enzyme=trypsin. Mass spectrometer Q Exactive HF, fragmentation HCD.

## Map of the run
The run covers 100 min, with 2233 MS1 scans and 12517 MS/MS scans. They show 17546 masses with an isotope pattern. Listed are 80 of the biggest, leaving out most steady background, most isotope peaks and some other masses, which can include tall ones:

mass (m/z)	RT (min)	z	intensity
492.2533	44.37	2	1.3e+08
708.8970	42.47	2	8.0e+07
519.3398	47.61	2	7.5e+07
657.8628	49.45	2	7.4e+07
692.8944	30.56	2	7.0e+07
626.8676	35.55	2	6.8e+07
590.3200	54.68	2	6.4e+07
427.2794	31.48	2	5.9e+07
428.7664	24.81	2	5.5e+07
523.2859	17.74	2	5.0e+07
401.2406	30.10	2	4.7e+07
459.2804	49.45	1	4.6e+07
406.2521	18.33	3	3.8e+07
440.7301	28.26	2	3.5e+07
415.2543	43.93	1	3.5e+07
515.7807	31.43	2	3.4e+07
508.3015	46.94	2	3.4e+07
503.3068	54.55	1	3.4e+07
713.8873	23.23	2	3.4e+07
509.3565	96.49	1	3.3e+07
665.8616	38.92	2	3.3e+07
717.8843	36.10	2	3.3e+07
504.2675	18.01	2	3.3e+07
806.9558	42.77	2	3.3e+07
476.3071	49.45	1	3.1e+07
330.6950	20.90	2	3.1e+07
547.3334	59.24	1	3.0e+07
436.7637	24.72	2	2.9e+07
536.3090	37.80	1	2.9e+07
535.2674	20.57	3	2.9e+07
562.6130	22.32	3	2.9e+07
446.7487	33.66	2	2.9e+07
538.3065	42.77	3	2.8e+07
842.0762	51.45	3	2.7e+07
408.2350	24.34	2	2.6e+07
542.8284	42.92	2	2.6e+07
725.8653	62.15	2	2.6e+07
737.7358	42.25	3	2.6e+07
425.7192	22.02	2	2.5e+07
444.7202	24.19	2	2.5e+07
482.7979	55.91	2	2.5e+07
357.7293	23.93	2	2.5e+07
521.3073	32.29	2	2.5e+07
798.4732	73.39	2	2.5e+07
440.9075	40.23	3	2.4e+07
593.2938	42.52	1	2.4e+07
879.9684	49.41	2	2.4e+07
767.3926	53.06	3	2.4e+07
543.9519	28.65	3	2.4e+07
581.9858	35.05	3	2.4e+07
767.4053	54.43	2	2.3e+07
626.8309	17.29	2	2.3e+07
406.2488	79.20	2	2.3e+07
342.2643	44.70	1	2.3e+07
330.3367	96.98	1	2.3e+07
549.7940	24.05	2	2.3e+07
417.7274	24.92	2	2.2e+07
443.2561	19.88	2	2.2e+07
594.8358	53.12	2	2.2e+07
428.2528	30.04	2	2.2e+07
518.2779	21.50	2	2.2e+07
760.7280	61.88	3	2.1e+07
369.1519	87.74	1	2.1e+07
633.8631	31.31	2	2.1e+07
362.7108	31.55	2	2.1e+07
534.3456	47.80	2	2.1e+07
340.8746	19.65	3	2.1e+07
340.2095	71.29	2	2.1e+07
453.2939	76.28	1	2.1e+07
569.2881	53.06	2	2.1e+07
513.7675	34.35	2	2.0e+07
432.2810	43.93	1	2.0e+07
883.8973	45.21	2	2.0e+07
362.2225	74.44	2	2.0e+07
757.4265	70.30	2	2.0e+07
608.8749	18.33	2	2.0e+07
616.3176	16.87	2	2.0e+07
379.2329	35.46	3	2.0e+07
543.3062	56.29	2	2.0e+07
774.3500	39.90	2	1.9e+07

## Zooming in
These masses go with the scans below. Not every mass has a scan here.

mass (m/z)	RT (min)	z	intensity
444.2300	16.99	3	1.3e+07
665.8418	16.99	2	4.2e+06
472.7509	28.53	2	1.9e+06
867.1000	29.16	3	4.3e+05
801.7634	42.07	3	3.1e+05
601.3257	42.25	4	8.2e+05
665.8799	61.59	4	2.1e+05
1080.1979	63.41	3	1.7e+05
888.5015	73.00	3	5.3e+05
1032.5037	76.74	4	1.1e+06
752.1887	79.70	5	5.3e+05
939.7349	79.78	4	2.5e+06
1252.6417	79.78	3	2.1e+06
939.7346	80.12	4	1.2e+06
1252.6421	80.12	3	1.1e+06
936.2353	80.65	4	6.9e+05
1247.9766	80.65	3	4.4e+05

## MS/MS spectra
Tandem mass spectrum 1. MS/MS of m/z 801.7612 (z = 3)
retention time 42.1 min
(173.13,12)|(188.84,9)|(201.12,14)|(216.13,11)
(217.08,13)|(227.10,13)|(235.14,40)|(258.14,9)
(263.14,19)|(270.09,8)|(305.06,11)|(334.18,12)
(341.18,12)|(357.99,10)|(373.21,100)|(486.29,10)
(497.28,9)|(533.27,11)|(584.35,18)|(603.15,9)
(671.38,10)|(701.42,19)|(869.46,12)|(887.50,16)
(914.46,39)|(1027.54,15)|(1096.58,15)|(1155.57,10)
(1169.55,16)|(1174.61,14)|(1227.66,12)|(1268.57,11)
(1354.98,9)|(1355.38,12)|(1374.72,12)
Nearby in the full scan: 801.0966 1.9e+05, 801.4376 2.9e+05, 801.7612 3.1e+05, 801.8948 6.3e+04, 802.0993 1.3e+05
Shortlist:
1. RVSAGLSENLSLSEAWSKIPEK selected as M+2 | probable, 90%
Assigned peaks: 373.21 (y(3)); 486.29 (y(4)); 701.42 (y(6)); 887.50 (y(7)); 1174.61 (y(10)); 1374.72 (y(12)); 584.35 (b(6)); 671.38 (b(7)); 914.46 (b(9)); 1027.54 (b(10)); 1227.66 (b(12)); 258.14 (y(2)-18); 1096.58 (b(11)-18); 173.13 (int LS-28); 201.12 (int LS); 216.13 (int SK); 217.08 (int SE); 227.10 (int PE)

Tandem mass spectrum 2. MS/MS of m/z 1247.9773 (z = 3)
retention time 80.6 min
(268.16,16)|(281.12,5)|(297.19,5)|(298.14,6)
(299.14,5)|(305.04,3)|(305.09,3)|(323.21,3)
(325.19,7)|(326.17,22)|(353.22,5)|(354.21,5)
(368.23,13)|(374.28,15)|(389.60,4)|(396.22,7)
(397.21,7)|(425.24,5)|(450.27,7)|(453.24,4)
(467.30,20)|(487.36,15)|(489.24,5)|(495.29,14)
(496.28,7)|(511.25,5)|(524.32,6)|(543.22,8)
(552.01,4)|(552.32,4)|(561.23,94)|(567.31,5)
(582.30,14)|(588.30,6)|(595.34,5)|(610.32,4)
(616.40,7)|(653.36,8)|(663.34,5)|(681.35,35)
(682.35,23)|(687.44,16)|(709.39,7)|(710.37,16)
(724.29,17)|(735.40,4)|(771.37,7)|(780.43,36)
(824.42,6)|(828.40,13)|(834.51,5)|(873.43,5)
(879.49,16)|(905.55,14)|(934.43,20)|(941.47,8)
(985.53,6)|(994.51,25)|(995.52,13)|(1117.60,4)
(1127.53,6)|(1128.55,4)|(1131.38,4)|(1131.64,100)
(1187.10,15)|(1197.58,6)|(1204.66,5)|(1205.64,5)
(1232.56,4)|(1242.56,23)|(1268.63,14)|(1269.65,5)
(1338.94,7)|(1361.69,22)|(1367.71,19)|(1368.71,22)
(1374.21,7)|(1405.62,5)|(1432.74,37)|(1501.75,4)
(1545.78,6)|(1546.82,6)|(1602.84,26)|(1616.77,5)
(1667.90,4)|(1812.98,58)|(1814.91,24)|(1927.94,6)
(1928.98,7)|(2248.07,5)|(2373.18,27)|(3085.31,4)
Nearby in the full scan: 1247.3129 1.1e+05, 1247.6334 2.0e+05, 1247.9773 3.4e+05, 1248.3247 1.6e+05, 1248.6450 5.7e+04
Shortlist:
1. VAGGPLGEVTDPLYPGGSFDPLGLADDPEAFAELKVK | confident, 99%
Assigned peaks: 374.28 (y(3)); 487.36 (y(4)); 616.40 (y(5)); 687.44 (y(6)); 834.51 (y(7)); 905.55 (y(8)); 1131.64 (y(10)); 1361.69 (y(12)); 1432.74 (y(13)); 1602.84 (y(15)); 1812.98 (y(17)); 2373.18 (y(23)); 1187.10 (y(23)^2); 1268.63 (y(24)^2); 495.29 (b(6)); 552.32 (b(7)); 681.35 (b(8)); 780.43 (b(9)); 1814.91 (b(19)); 663.34 (b(8)-18); 467.30 (a(6)); 524.32 (a(7)); 653.36 (a(8)); 268.16 (int GPL); 298.14 (int PEA); 299.14 (int PGGS); 325.19 (int GGPL); 326.17 (int DPL); 397.21 (int PLGE); 561.23 (int PGGSFD); 567.31 (int PLGLAD)

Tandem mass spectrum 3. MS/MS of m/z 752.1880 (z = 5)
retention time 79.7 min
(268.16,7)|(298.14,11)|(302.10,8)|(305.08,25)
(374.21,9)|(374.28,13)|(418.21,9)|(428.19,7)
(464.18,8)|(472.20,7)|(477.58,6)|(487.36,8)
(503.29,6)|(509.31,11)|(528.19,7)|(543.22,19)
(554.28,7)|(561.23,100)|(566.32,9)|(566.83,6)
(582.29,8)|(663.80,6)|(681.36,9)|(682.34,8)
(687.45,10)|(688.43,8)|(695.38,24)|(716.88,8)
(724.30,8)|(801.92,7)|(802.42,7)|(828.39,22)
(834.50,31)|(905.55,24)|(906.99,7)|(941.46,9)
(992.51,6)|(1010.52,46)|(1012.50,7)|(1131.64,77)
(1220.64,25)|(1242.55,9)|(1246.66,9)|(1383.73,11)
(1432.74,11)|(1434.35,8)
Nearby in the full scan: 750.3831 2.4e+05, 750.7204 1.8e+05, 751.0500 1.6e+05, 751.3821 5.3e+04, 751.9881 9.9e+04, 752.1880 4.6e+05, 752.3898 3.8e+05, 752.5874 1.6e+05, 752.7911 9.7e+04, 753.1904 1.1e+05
Shortlist:
1. VAGGPLGEITDPLYPGGSFDPLGLADDPEAFAELKVK selected as M+1 | probable, 90%
Assigned peaks: 374.28 (y(3)); 487.36 (y(4)); 687.45 (y(6)); 834.50 (y(7)); 905.55 (y(8)); 1131.64 (y(10)); 566.32 (y(10)^2); 1246.66 (y(11)); 1432.74 (y(13)); 716.88 (y(13)^2); 801.92 (y(15)^2); 906.99 (y(17)^2); 681.36 (b(8)); 1010.52 (b(11)); 1220.64 (b(13)); 1383.73 (b(14)); 992.51 (b(11)-18); 268.16 (int GPL); 298.14 (int PEA); 302.10 (int ADD); 374.21 (int PLY); 561.23 (int PGGSFD); 802.42 (y(15)^2 iso1)

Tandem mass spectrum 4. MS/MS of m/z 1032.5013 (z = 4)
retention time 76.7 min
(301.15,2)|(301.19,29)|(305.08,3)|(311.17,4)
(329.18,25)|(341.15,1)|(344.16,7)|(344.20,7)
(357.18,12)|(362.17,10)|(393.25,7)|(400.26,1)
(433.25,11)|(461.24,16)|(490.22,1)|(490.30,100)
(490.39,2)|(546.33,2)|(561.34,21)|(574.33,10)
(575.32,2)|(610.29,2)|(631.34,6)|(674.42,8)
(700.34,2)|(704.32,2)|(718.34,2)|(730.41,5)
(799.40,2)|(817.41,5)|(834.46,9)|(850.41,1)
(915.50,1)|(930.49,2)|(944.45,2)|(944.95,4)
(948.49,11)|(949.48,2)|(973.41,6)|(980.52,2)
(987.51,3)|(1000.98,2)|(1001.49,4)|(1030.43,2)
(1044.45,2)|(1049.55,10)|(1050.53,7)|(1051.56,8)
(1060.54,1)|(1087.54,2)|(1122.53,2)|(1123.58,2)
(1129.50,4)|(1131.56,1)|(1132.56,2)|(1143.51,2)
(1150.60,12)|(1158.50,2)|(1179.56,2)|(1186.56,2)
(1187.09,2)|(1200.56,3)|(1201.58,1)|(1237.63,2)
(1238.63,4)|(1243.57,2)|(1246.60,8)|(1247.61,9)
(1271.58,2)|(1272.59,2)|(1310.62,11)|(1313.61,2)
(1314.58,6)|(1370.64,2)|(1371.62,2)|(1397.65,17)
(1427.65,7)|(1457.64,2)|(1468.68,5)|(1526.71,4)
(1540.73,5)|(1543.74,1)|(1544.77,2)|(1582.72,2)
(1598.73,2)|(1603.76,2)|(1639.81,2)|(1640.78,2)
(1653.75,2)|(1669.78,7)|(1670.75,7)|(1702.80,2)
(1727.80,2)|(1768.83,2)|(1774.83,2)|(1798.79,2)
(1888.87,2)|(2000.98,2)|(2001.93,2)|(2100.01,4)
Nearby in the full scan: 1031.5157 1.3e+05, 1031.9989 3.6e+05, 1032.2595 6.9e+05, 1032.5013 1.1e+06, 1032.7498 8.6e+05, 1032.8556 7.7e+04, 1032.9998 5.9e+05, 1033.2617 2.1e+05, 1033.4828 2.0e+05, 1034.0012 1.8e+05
Shortlist:
1. DIPTYVVGVNEQDYSHEVADIISNASC[+57.0215]TTNC[+57.0215]LAPFVK | probable, 90%
Assigned peaks: 393.25 (y(3)); 490.30 (y(4)); 561.34 (y(5)); 674.42 (y(6)); 834.46 (y(7)); 948.49 (y(8)); 1049.55 (y(9)); 1150.60 (y(10)); 1310.62 (y(11)); 1397.65 (y(12)); 1468.68 (y(13)); 1582.72 (y(14)); 1669.78 (y(15)); 1132.56 (y(10)-18); 1526.71 (y(27)-17^2); 1774.83 (b(32)-18^2); 362.17 (int PTY); 461.24 (int PTYV)

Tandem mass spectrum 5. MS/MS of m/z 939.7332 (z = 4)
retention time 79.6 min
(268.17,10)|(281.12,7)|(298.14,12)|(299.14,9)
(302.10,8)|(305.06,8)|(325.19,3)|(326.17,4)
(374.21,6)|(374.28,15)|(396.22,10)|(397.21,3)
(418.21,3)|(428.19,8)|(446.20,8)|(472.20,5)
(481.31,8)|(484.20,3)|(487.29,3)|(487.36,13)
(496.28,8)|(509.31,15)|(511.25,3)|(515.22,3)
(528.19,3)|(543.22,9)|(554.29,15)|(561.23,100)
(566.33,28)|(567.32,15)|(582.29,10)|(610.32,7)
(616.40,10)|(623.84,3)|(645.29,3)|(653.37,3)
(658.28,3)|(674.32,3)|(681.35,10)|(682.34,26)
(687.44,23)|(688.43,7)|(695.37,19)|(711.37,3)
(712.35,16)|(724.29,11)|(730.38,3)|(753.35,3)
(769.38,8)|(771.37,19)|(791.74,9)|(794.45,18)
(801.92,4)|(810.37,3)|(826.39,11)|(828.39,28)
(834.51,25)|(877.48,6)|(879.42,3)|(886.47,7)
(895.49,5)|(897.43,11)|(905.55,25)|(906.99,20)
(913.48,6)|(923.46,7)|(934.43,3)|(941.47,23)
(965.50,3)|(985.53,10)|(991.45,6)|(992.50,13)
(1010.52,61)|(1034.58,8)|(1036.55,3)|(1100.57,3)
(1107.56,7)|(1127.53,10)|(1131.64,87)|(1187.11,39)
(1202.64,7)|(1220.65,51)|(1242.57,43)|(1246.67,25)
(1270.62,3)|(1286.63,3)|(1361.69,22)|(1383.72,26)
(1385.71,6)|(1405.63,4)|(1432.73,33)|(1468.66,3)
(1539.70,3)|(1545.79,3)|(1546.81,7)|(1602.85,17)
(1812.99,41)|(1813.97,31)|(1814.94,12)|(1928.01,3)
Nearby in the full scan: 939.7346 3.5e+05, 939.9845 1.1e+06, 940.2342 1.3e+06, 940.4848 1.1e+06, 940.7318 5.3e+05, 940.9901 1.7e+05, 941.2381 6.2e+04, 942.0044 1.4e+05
Shortlist:
1. VAGGPLGEITDPLYPGGSFDPLGLADDPEAFAELKVK | confident, 99%
Assigned peaks: 374.28 (y(3)); 487.36 (y(4)); 616.40 (y(5)); 687.44 (y(6)); 834.51 (y(7)); 905.55 (y(8)); 1034.58 (y(9)); 1131.64 (y(10)); 566.33 (y(10)^2); 1246.67 (y(11)); 623.84 (y(11)^2); 1361.69 (y(12)); 1432.73 (y(13)); 1545.79 (y(14)); 1602.85 (y(15)); 801.92 (y(15)^2); 1812.99 (y(17)); 906.99 (y(17)^2); 1928.01 (y(18)); 1187.11 (y(23)^2); 791.74 (y(23)^3); 681.35 (b(8)); 794.45 (b(9)); 895.49 (b(10)); 1010.52 (b(11)); 1107.56 (b(12)); 1220.65 (b(13)); 1383.72 (b(14)); 877.48 (b(10)-18); 992.50 (b(11)-18); 1202.64 (b(13)-18); 268.17 (int GPL); 298.14 (int PEA); 299.14 (int PGGS); 302.10 (int ADD); 325.19 (int GGPL); 326.17 (int DPL); 374.21 (int PLY); 397.21 (int PLGE); 446.20 (int PGGSF); 561.23 (int PGGSFD); 645.29 (int PEAFAE)

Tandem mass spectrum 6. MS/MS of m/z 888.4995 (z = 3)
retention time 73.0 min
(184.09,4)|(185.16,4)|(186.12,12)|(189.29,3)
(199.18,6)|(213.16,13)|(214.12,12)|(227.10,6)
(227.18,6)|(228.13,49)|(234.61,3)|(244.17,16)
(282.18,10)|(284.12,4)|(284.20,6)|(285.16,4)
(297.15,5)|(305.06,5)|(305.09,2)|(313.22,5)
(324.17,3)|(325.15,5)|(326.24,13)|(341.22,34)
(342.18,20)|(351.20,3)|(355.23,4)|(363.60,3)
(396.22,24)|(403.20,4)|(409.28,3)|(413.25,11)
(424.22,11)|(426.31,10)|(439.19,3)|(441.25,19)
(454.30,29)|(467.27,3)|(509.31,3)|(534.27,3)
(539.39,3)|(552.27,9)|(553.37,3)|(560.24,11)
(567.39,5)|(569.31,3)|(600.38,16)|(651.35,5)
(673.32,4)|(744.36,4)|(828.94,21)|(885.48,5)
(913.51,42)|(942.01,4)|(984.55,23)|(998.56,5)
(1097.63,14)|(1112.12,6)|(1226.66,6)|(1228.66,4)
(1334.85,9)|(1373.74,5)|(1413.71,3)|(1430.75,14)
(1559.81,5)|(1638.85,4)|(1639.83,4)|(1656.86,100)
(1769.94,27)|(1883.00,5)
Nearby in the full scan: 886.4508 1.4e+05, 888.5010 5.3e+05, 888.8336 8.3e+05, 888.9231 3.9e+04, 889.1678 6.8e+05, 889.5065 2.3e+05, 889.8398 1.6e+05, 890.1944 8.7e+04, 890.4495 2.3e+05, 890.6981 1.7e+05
Shortlist:
1. GGLNVGAVLILPEGFELAPTDRISPK | confident, 99%
Assigned peaks: 244.17 (y(2)); 600.38 (y(5)); 913.51 (y(8)); 984.55 (y(9)); 1097.63 (y(10)); 1226.66 (y(11)); 1373.74 (y(12)); 1430.75 (y(13)); 1559.81 (y(14)); 1656.86 (y(15)); 828.94 (y(15)^2); 1769.94 (y(16)); 885.48 (y(16)^2); 1883.00 (y(17)); 942.01 (y(17)^2); 998.56 (y(18)^2); 1112.12 (y(21)^2); 228.13 (b(3)); 342.18 (b(4)); 441.25 (b(5)); 569.31 (b(7)); 1638.85 (y(15)-18); 1639.83 (y(15)-17); 324.17 (b(4)-18); 325.15 (b(4)-17); 424.22 (b(5)-17); 552.27 (b(7)-17); 651.35 (b(8)-17); 413.25 (a(5)); 185.16 (int VL-28); 186.12 (int NV-28); 199.18 (int LI-28); 213.16 (int VL); 214.12 (int NV); 227.10 (int PE); 227.18 (int LI); 282.18 (int LAP); 284.12 (int PEG); 284.20 (int AVL); 285.16 (int GLN); 326.24 (int VLI); 341.22 (int GAVL); 560.24 (int PEGFE); 673.32 (int PEGFEL)

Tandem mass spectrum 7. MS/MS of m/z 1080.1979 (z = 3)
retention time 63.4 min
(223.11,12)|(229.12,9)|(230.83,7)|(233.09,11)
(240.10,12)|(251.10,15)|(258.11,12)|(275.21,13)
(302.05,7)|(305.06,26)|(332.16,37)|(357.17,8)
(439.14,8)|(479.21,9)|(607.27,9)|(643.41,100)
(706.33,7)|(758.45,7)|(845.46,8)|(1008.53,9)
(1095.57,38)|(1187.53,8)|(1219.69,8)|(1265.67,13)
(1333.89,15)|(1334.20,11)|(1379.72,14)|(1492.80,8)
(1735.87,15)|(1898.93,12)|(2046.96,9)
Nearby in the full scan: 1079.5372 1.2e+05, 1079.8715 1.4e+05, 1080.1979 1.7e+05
Shortlist:
1. YSVEQVGVTVEFYGGELNGLSYSDPATVKK selected as M+2 | probable, 85%
Assigned peaks: 275.21 (y(2)); 643.41 (y(6)); 758.45 (y(7)); 1008.53 (y(9)); 1095.57 (y(10)); 1265.67 (y(12)); 1379.72 (y(13)); 1492.80 (y(14)); 1735.87 (y(17)); 1898.93 (y(18)); 251.10 (b(2)); 479.21 (b(4)); 607.27 (b(5)); 706.33 (b(6)); 233.09 (b(2)-18); 332.16 (b(3)-18); 223.11 (a(2)); 229.12 (int VE); 240.10 (int EQ-18); 258.11 (int EQ); 357.17 (int VEQ)

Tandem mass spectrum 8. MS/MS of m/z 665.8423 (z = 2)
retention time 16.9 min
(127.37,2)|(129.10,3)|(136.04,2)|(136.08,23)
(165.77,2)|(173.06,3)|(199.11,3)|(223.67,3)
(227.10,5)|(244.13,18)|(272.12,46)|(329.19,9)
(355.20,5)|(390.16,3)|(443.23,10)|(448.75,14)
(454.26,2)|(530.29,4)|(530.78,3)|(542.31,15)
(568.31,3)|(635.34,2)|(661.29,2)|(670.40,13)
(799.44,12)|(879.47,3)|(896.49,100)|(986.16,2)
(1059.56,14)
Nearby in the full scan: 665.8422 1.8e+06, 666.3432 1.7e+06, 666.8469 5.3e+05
Shortlist:
1. DGVYPEKVNPGR | confident, 99%
Assigned peaks: 329.19 (y(3)); 443.23 (y(4)); 542.31 (y(5)); 670.40 (y(6)); 799.44 (y(7)); 896.49 (y(8)); 448.75 (y(8)^2); 1059.56 (y(9)); 530.29 (y(9)^2); 173.06 (b(2)); 272.12 (b(3)); 661.29 (b(6)); 879.47 (y(8)-17); 244.13 (a(3)); 199.11 (int PE-28); 227.10 (int PE); 355.20 (int PEK); 390.16 (int YPE); 454.26 (int PEKV); 568.31 (int PEKVN); 136.08 (imm Y)

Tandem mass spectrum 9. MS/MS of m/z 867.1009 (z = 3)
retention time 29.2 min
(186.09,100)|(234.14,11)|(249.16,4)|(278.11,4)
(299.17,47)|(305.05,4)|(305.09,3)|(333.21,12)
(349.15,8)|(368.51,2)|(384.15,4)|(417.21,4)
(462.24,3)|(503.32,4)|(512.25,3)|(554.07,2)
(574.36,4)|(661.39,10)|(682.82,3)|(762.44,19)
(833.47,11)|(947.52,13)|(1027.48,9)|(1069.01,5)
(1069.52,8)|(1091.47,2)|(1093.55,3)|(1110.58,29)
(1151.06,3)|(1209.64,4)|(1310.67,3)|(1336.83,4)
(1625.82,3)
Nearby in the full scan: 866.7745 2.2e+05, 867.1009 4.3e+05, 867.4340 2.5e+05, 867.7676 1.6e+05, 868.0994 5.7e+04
Shortlist:
1. GQIYPN[+0.9840]GNKSNNTVYNATSAGIVSK selected as M+1 | likely, 65%
2. GQIYPNGN[+0.9840]KSNNTVYNATSAGIVSK selected as M+1 | unlikely, 15%
3. GQIYPNGNKSNNTVYNATSAGIVSK selected as M+2 | unlikely, 5%
The 1 Da shift has two readings: isotope or deamidation.
Assigned peaks (best match): 234.14 (y(2)); 333.21 (y(3)); 503.32 (y(5)); 574.36 (y(6)); 661.39 (y(7)); 762.44 (y(8)); 833.47 (y(9)); 947.52 (y(10)); 1110.58 (y(11)); 1209.64 (y(12)); 1310.67 (y(13)); 1625.82 (y(16)); 1069.01 (y(21)^2); 186.09 (b(2)); 299.17 (b(3)); 462.24 (b(4)); 1093.55 (y(11)-17); 278.11 (int YN); 349.15 (int YNA); 384.15 (int PN[+0.9840]GN); 512.25 (int PN[+0.9840]GNK)

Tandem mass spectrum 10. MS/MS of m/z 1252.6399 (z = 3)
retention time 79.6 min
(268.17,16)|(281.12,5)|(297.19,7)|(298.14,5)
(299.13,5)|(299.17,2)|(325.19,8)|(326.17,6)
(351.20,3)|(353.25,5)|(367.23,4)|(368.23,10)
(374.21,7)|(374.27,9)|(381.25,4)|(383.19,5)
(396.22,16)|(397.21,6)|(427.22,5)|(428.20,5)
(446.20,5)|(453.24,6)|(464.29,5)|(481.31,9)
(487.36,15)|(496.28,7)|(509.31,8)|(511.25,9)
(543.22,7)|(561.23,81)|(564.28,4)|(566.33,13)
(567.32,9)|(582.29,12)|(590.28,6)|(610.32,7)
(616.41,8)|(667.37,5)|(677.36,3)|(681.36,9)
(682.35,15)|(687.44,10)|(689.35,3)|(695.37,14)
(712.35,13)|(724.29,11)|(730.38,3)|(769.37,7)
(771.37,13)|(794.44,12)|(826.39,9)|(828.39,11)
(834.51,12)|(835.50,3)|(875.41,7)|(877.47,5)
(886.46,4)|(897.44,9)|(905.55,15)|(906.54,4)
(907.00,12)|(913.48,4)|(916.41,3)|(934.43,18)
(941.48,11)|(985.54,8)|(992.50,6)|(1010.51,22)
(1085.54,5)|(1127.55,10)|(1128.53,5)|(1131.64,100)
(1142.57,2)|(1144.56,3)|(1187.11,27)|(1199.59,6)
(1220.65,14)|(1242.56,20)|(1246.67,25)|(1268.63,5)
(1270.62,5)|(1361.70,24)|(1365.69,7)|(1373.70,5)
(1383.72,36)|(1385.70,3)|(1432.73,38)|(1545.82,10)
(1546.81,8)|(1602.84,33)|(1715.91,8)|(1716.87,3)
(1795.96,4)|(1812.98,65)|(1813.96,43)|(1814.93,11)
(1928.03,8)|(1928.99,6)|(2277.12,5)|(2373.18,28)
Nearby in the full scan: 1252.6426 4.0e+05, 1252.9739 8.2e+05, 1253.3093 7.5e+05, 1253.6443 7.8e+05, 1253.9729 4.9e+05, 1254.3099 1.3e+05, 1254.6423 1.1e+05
Same neutral mass as scan 5, in a different charge state and at about the same time. Shared peaks include scan 5's y(12), y(13), y(14), y(15), y(17), y(17)^2, y(18) and y(23)^2.
Shortlist:
1. VAGGPLGEITDPLYPGGSFDPLGLADDPEAFAELKVK | confident, 99%
Assigned peaks: 374.27 (y(3)); 487.36 (y(4)); 616.41 (y(5)); 687.44 (y(6)); 834.51 (y(7)); 905.55 (y(8)); 1131.64 (y(10)); 566.33 (y(10)^2); 1246.67 (y(11)); 1361.70 (y(12)); 1432.73 (y(13)); 1545.82 (y(14)); 1602.84 (y(15)); 1715.91 (y(16)); 1812.98 (y(17)); 907.00 (y(17)^2); 1928.03 (y(18)); 2373.18 (y(23)); 1187.11 (y(23)^2); 1268.63 (y(24)^2); 1373.70 (y(26)^2); 681.36 (b(8)); 794.44 (b(9)); 1010.51 (b(11)); 1220.65 (b(13)); 1383.72 (b(14)); 1795.96 (y(17)-17); 877.47 (b(10)-18); 992.50 (b(11)-18); 1365.69 (b(14)-18); 268.17 (int GPL); 298.14 (int PEA); 299.13 (int PGGS); 325.19 (int GGPL); 326.17 (int DPL); 374.21 (int PLY); 381.25 (int PLGL); 383.19 (int DPLG); 397.21 (int PLGE); 427.22 (int ITDP); 446.20 (int PGGSF); 561.23 (int PGGSFD); 567.32 (int PLGLAD)

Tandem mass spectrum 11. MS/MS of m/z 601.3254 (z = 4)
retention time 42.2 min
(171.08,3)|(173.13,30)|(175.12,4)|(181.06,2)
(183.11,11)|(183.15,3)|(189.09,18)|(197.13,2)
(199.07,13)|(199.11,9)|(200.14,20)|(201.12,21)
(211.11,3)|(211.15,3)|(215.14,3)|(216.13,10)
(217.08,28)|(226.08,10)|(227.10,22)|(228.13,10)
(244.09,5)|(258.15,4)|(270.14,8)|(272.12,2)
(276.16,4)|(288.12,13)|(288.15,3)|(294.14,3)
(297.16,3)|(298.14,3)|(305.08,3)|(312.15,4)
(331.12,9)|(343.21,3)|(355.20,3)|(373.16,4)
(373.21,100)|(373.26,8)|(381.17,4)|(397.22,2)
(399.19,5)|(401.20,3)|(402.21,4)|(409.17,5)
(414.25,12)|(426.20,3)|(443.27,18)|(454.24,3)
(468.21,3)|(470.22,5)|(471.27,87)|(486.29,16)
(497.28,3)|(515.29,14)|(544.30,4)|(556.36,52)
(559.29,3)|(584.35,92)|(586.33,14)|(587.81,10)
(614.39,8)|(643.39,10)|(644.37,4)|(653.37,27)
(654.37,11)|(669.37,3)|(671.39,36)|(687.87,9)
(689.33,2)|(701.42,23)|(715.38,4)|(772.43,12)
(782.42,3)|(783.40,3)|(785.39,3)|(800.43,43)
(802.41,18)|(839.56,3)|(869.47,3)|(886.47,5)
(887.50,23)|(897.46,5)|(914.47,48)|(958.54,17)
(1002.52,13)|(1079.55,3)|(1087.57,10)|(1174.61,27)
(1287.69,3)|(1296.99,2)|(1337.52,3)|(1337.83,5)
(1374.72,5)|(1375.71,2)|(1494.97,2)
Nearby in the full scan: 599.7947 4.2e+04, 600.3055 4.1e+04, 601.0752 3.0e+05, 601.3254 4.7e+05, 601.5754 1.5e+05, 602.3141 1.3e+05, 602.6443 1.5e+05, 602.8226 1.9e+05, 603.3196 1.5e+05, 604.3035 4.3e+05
Shortlist:
1. RVSAGLSENLSLSEAWSKIPEK selected as M+1 | confident, 99%
Assigned peaks: 276.16 (y(2)); 373.21 (y(3)); 486.29 (y(4)); 614.39 (y(5)); 701.42 (y(6)); 887.50 (y(7)); 958.54 (y(8)); 1087.57 (y(9)); 544.30 (y(9)^2); 1174.61 (y(10)); 587.81 (y(10)^2); 1287.69 (y(11)); 1374.72 (y(12)); 687.87 (y(12)^2); 343.21 (b(3)); 414.25 (b(4)); 471.27 (b(5)); 584.35 (b(6)); 671.39 (b(7)); 800.43 (b(8)); 914.47 (b(9)); 258.15 (y(2)-18); 355.20 (y(3)-18); 397.22 (b(4)-17); 454.24 (b(5)-17); 653.37 (b(7)-18); 782.42 (b(8)-18); 783.40 (b(8)-17); 443.27 (a(5)); 556.36 (a(6)); 643.39 (a(7)); 772.43 (a(8)); 886.47 (a(9)); 173.13 (int LS-28); 183.11 (int LS-18); 189.09 (int SE-28); 199.07 (int SE-18); 199.11 (int PE-28); 200.14 (int NL-28); 201.12 (int LS); 216.13 (int SK); 217.08 (int SE); 226.08 (int EN-18); 227.10 (int PE); 228.13 (int NL); 244.09 (int EN); 288.12 (int SEA); 331.12 (int SEN); 401.20 (int LSEA); 402.21 (int WSK); 515.29 (int WSKI)

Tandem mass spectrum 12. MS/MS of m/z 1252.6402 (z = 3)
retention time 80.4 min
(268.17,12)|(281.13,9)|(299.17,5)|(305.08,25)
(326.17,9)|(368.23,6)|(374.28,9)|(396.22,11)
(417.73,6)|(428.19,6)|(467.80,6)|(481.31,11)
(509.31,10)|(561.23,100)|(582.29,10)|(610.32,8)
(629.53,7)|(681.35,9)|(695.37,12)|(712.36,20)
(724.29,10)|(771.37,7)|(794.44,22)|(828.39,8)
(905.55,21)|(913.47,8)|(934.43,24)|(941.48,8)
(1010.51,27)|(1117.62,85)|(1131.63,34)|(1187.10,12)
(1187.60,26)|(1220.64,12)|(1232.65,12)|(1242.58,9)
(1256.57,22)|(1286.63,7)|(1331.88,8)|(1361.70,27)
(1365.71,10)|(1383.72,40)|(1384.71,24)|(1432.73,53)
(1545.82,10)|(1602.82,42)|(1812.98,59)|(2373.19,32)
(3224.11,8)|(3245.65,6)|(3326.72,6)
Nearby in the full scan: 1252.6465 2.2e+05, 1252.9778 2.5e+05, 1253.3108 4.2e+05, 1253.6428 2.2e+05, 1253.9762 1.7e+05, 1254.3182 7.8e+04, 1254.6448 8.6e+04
The same precursor as scan 10. Recurring here: scan 10's y(10), y(12), y(13), y(14), y(15), y(17), y(23) and y(23)^2.
Shortlist:
1. VAGGPLGEITDPLYPGGSFDPLGLADDPEAFAELKVK | probable, 90%
Assigned peaks: 374.28 (y(3)); 905.55 (y(8)); 1131.63 (y(10)); 1361.70 (y(12)); 1432.73 (y(13)); 1545.82 (y(14)); 1602.82 (y(15)); 1812.98 (y(17)); 2373.19 (y(23)); 1187.10 (y(23)^2); 681.35 (b(8)); 794.44 (b(9)); 1010.51 (b(11)); 1220.64 (b(13)); 1383.72 (b(14)); 1365.71 (b(14)-18); 268.17 (int GPL); 326.17 (int DPL); 561.23 (int PGGSFD); 1187.60 (y(23)^2 iso1)

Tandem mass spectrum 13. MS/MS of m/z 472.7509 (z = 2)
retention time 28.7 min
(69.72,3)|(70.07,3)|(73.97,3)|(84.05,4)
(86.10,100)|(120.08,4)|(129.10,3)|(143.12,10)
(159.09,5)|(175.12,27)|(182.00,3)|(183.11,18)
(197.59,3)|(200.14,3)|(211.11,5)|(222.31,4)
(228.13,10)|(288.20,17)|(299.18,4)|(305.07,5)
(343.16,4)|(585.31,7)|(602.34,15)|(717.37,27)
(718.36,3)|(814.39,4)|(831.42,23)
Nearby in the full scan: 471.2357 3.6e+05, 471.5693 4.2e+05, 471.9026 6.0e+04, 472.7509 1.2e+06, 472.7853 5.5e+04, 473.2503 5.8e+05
Shortlist:
1. LNDQWLR | probable, 90%
Assigned peaks: 175.12 (y(1)); 288.20 (y(2)); 602.34 (y(4)); 717.37 (y(5)); 831.42 (y(6)); 228.13 (b(2)); 343.16 (b(3)); 585.31 (y(4)-17); 814.39 (y(6)-17); 211.11 (b(2)-17); 200.14 (a(2)); 84.05 (imm Q-17); 86.10 (imm L/I); 159.09 (imm W)

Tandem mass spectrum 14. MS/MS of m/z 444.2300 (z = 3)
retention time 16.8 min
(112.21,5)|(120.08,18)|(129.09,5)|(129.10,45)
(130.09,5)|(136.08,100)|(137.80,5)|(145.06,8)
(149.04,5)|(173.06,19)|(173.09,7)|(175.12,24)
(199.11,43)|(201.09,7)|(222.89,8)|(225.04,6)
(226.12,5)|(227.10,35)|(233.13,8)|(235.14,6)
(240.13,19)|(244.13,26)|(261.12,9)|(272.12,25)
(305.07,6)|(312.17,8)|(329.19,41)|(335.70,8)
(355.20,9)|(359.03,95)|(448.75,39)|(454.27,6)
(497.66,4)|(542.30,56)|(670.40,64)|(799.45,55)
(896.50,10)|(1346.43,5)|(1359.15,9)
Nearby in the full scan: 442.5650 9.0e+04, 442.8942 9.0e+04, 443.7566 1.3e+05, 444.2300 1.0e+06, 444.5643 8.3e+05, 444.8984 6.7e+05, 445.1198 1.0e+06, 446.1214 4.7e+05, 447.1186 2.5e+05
Same neutral mass as scan 8, at another charge and at about the same time. Recurring here: that scan's b(2), b(3), y(3), y(5), y(6), y(7), y(8) and y(8)^2.
Shortlist:
1. DGVYPEKVNPGR | confident, 99%
Assigned peaks: 175.12 (y(1)); 329.19 (y(3)); 542.30 (y(5)); 670.40 (y(6)); 335.70 (y(6)^2); 799.45 (y(7)); 896.50 (y(8)); 448.75 (y(8)^2); 173.06 (b(2)); 272.12 (b(3)); 312.17 (y(3)-17); 145.06 (a(2)); 244.13 (a(3)); 199.11 (int PE-28); 227.10 (int PE); 233.13 (int YP-28); 261.12 (int YP); 355.20 (int PEK); 454.27 (int PEKV); 136.08 (imm Y)

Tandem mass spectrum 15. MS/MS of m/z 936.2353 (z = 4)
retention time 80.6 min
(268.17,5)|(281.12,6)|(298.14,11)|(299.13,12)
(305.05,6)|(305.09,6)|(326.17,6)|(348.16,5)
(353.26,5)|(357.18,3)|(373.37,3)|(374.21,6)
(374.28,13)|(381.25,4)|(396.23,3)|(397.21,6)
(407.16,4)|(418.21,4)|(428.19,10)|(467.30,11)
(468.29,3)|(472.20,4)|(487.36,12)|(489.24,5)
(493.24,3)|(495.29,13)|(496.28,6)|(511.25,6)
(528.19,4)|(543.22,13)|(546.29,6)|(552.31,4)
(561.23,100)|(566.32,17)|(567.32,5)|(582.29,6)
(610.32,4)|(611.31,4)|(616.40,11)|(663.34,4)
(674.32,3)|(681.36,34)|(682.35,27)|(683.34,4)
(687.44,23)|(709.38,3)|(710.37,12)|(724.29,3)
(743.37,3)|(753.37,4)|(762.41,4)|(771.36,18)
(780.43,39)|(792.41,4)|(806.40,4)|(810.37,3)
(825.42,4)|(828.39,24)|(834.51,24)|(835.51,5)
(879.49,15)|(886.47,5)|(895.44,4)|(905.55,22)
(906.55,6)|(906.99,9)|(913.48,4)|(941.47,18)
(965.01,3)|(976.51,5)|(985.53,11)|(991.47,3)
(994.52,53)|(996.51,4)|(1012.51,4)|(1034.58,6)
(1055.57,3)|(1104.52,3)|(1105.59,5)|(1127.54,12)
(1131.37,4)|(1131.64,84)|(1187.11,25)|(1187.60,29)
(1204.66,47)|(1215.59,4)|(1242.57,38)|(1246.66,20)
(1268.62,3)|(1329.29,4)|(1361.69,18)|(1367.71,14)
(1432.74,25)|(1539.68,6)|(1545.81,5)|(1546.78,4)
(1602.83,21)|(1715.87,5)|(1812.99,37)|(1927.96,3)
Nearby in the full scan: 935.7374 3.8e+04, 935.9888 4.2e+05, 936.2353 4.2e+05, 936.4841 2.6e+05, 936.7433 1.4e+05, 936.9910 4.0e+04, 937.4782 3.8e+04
The same neutral mass as scan 2, in a different charge state and at about the same time. The peaks in common include scan 2's y(8), y(10), y(12), y(13), y(15), y(17), y(23)^2 and y(24)^2.
Shortlist:
1. VAGGPLGEVTDPLYPGGSFDPLGLADDPEAFAELKVK | probable, 90%
Assigned peaks: 374.28 (y(3)); 487.36 (y(4)); 616.40 (y(5)); 687.44 (y(6)); 834.51 (y(7)); 905.55 (y(8)); 1034.58 (y(9)); 1131.64 (y(10)); 566.32 (y(10)^2); 1246.66 (y(11)); 1361.69 (y(12)); 1432.74 (y(13)); 1545.81 (y(14)); 1602.83 (y(15)); 1812.99 (y(17)); 906.99 (y(17)^2); 1187.11 (y(23)^2); 1268.62 (y(24)^2); 495.29 (b(6)); 552.31 (b(7)); 681.36 (b(8)); 780.43 (b(9)); 996.51 (b(11)); 663.34 (b(8)-18); 762.41 (b(9)-18); 467.30 (a(6)); 268.17 (int GPL); 298.14 (int PEA); 299.13 (int PGGS); 326.17 (int DPL); 348.16 (int EAF); 357.18 (int GLAD); 374.21 (int PLY); 381.25 (int PLGL); 397.21 (int PLGE); 407.16 (int GSFD); 496.28 (int PLGEV); 561.23 (int PGGSFD); 567.32 (int PLGLAD)

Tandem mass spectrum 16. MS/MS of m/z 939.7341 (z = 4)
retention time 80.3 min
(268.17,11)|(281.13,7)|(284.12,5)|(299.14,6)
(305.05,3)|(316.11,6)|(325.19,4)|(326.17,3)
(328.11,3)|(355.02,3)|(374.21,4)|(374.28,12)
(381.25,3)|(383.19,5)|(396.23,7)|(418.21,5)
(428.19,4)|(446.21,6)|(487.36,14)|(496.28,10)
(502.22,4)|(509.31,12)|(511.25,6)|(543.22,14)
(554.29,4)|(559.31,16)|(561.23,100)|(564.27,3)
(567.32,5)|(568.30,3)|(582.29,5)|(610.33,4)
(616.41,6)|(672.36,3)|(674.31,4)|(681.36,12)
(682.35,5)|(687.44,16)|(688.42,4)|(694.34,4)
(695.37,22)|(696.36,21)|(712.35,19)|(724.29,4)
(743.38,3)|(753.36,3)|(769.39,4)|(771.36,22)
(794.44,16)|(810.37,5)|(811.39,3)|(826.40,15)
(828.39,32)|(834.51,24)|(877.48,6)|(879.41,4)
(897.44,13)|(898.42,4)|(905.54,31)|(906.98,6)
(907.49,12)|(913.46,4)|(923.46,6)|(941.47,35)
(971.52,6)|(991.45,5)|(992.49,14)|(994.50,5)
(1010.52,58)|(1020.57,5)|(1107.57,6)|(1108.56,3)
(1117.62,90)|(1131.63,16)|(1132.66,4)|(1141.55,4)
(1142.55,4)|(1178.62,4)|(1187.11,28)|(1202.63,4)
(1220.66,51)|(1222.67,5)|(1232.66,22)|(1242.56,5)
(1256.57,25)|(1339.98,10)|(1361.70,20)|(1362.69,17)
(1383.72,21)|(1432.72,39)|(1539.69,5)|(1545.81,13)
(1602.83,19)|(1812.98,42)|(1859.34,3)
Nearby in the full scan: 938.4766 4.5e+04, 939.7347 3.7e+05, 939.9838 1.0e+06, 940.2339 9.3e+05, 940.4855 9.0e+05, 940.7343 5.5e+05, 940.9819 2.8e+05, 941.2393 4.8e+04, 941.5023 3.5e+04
Same precursor as scan 5. The peaks in common include scan 5's y(10), y(12), y(13), y(14), y(15), y(17), y(17)^2 and y(23)^2.
Shortlist:
1. VAGGPLGEITDPLYPGGSFDPLGLADDPEAFAELKVK | confident, 99%
Assigned peaks: 374.28 (y(3)); 487.36 (y(4)); 616.41 (y(5)); 687.44 (y(6)); 834.51 (y(7)); 905.54 (y(8)); 1131.63 (y(10)); 1361.70 (y(12)); 1432.72 (y(13)); 1545.81 (y(14)); 1602.83 (y(15)); 1812.98 (y(17)); 906.98 (y(17)^2); 1187.11 (y(23)^2); 681.36 (b(8)); 794.44 (b(9)); 1010.52 (b(11)); 1107.57 (b(12)); 1220.66 (b(13)); 1383.72 (b(14)); 672.36 (y(12)-18^2); 877.48 (b(10)-18); 992.49 (b(11)-18); 1202.63 (b(13)-18); 268.17 (int GPL); 299.14 (int PGGS); 325.19 (int GGPL); 326.17 (int DPL); 328.11 (int DDP); 374.21 (int PLY); 446.21 (int PGGSF); 561.23 (int PGGSFD); 567.32 (int PLGLAD); 907.49 (y(17)^2 iso1)

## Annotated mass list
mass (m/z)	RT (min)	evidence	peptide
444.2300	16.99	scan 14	DGVYPEKVNPGR
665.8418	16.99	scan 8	DGVYPEKVNPGR
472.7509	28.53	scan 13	LNDQWLR
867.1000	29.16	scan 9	GQIYPN[+0.9840]GNKSNNTVYNATSAGIVSK selected as M+1 (uncertain)
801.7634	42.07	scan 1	RVSAGLSENLSLSEAWSKIPEK selected as M+2
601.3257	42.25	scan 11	RVSAGLSENLSLSEAWSKIPEK selected as M+1
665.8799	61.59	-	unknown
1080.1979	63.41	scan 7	YSVEQVGVTVEFYGGELNGLSYSDPATVKK selected as M+2
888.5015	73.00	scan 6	GGLNVGAVLILPEGFELAPTDRISPK
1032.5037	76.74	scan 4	DIPTYVVGVNEQDYSHEVADIISNASC[+57.0215]TTNC[+57.0215]LAPFVK
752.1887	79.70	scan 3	VAGGPLGEITDPLYPGGSFDPLGLADDPEAFAELKVK selected as M+1
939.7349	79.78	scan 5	VAGGPLGEITDPLYPGGSFDPLGLADDPEAFAELKVK
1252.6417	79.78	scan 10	VAGGPLGEITDPLYPGGSFDPLGLADDPEAFAELKVK
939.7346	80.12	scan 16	VAGGPLGEITDPLYPGGSFDPLGLADDPEAFAELKVK
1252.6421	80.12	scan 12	VAGGPLGEITDPLYPGGSFDPLGLADDPEAFAELKVK
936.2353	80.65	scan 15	VAGGPLGEVTDPLYPGGSFDPLGLADDPEAFAELKVK
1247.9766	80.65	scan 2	VAGGPLGEVTDPLYPGGSFDPLGLADDPEAFAELKVK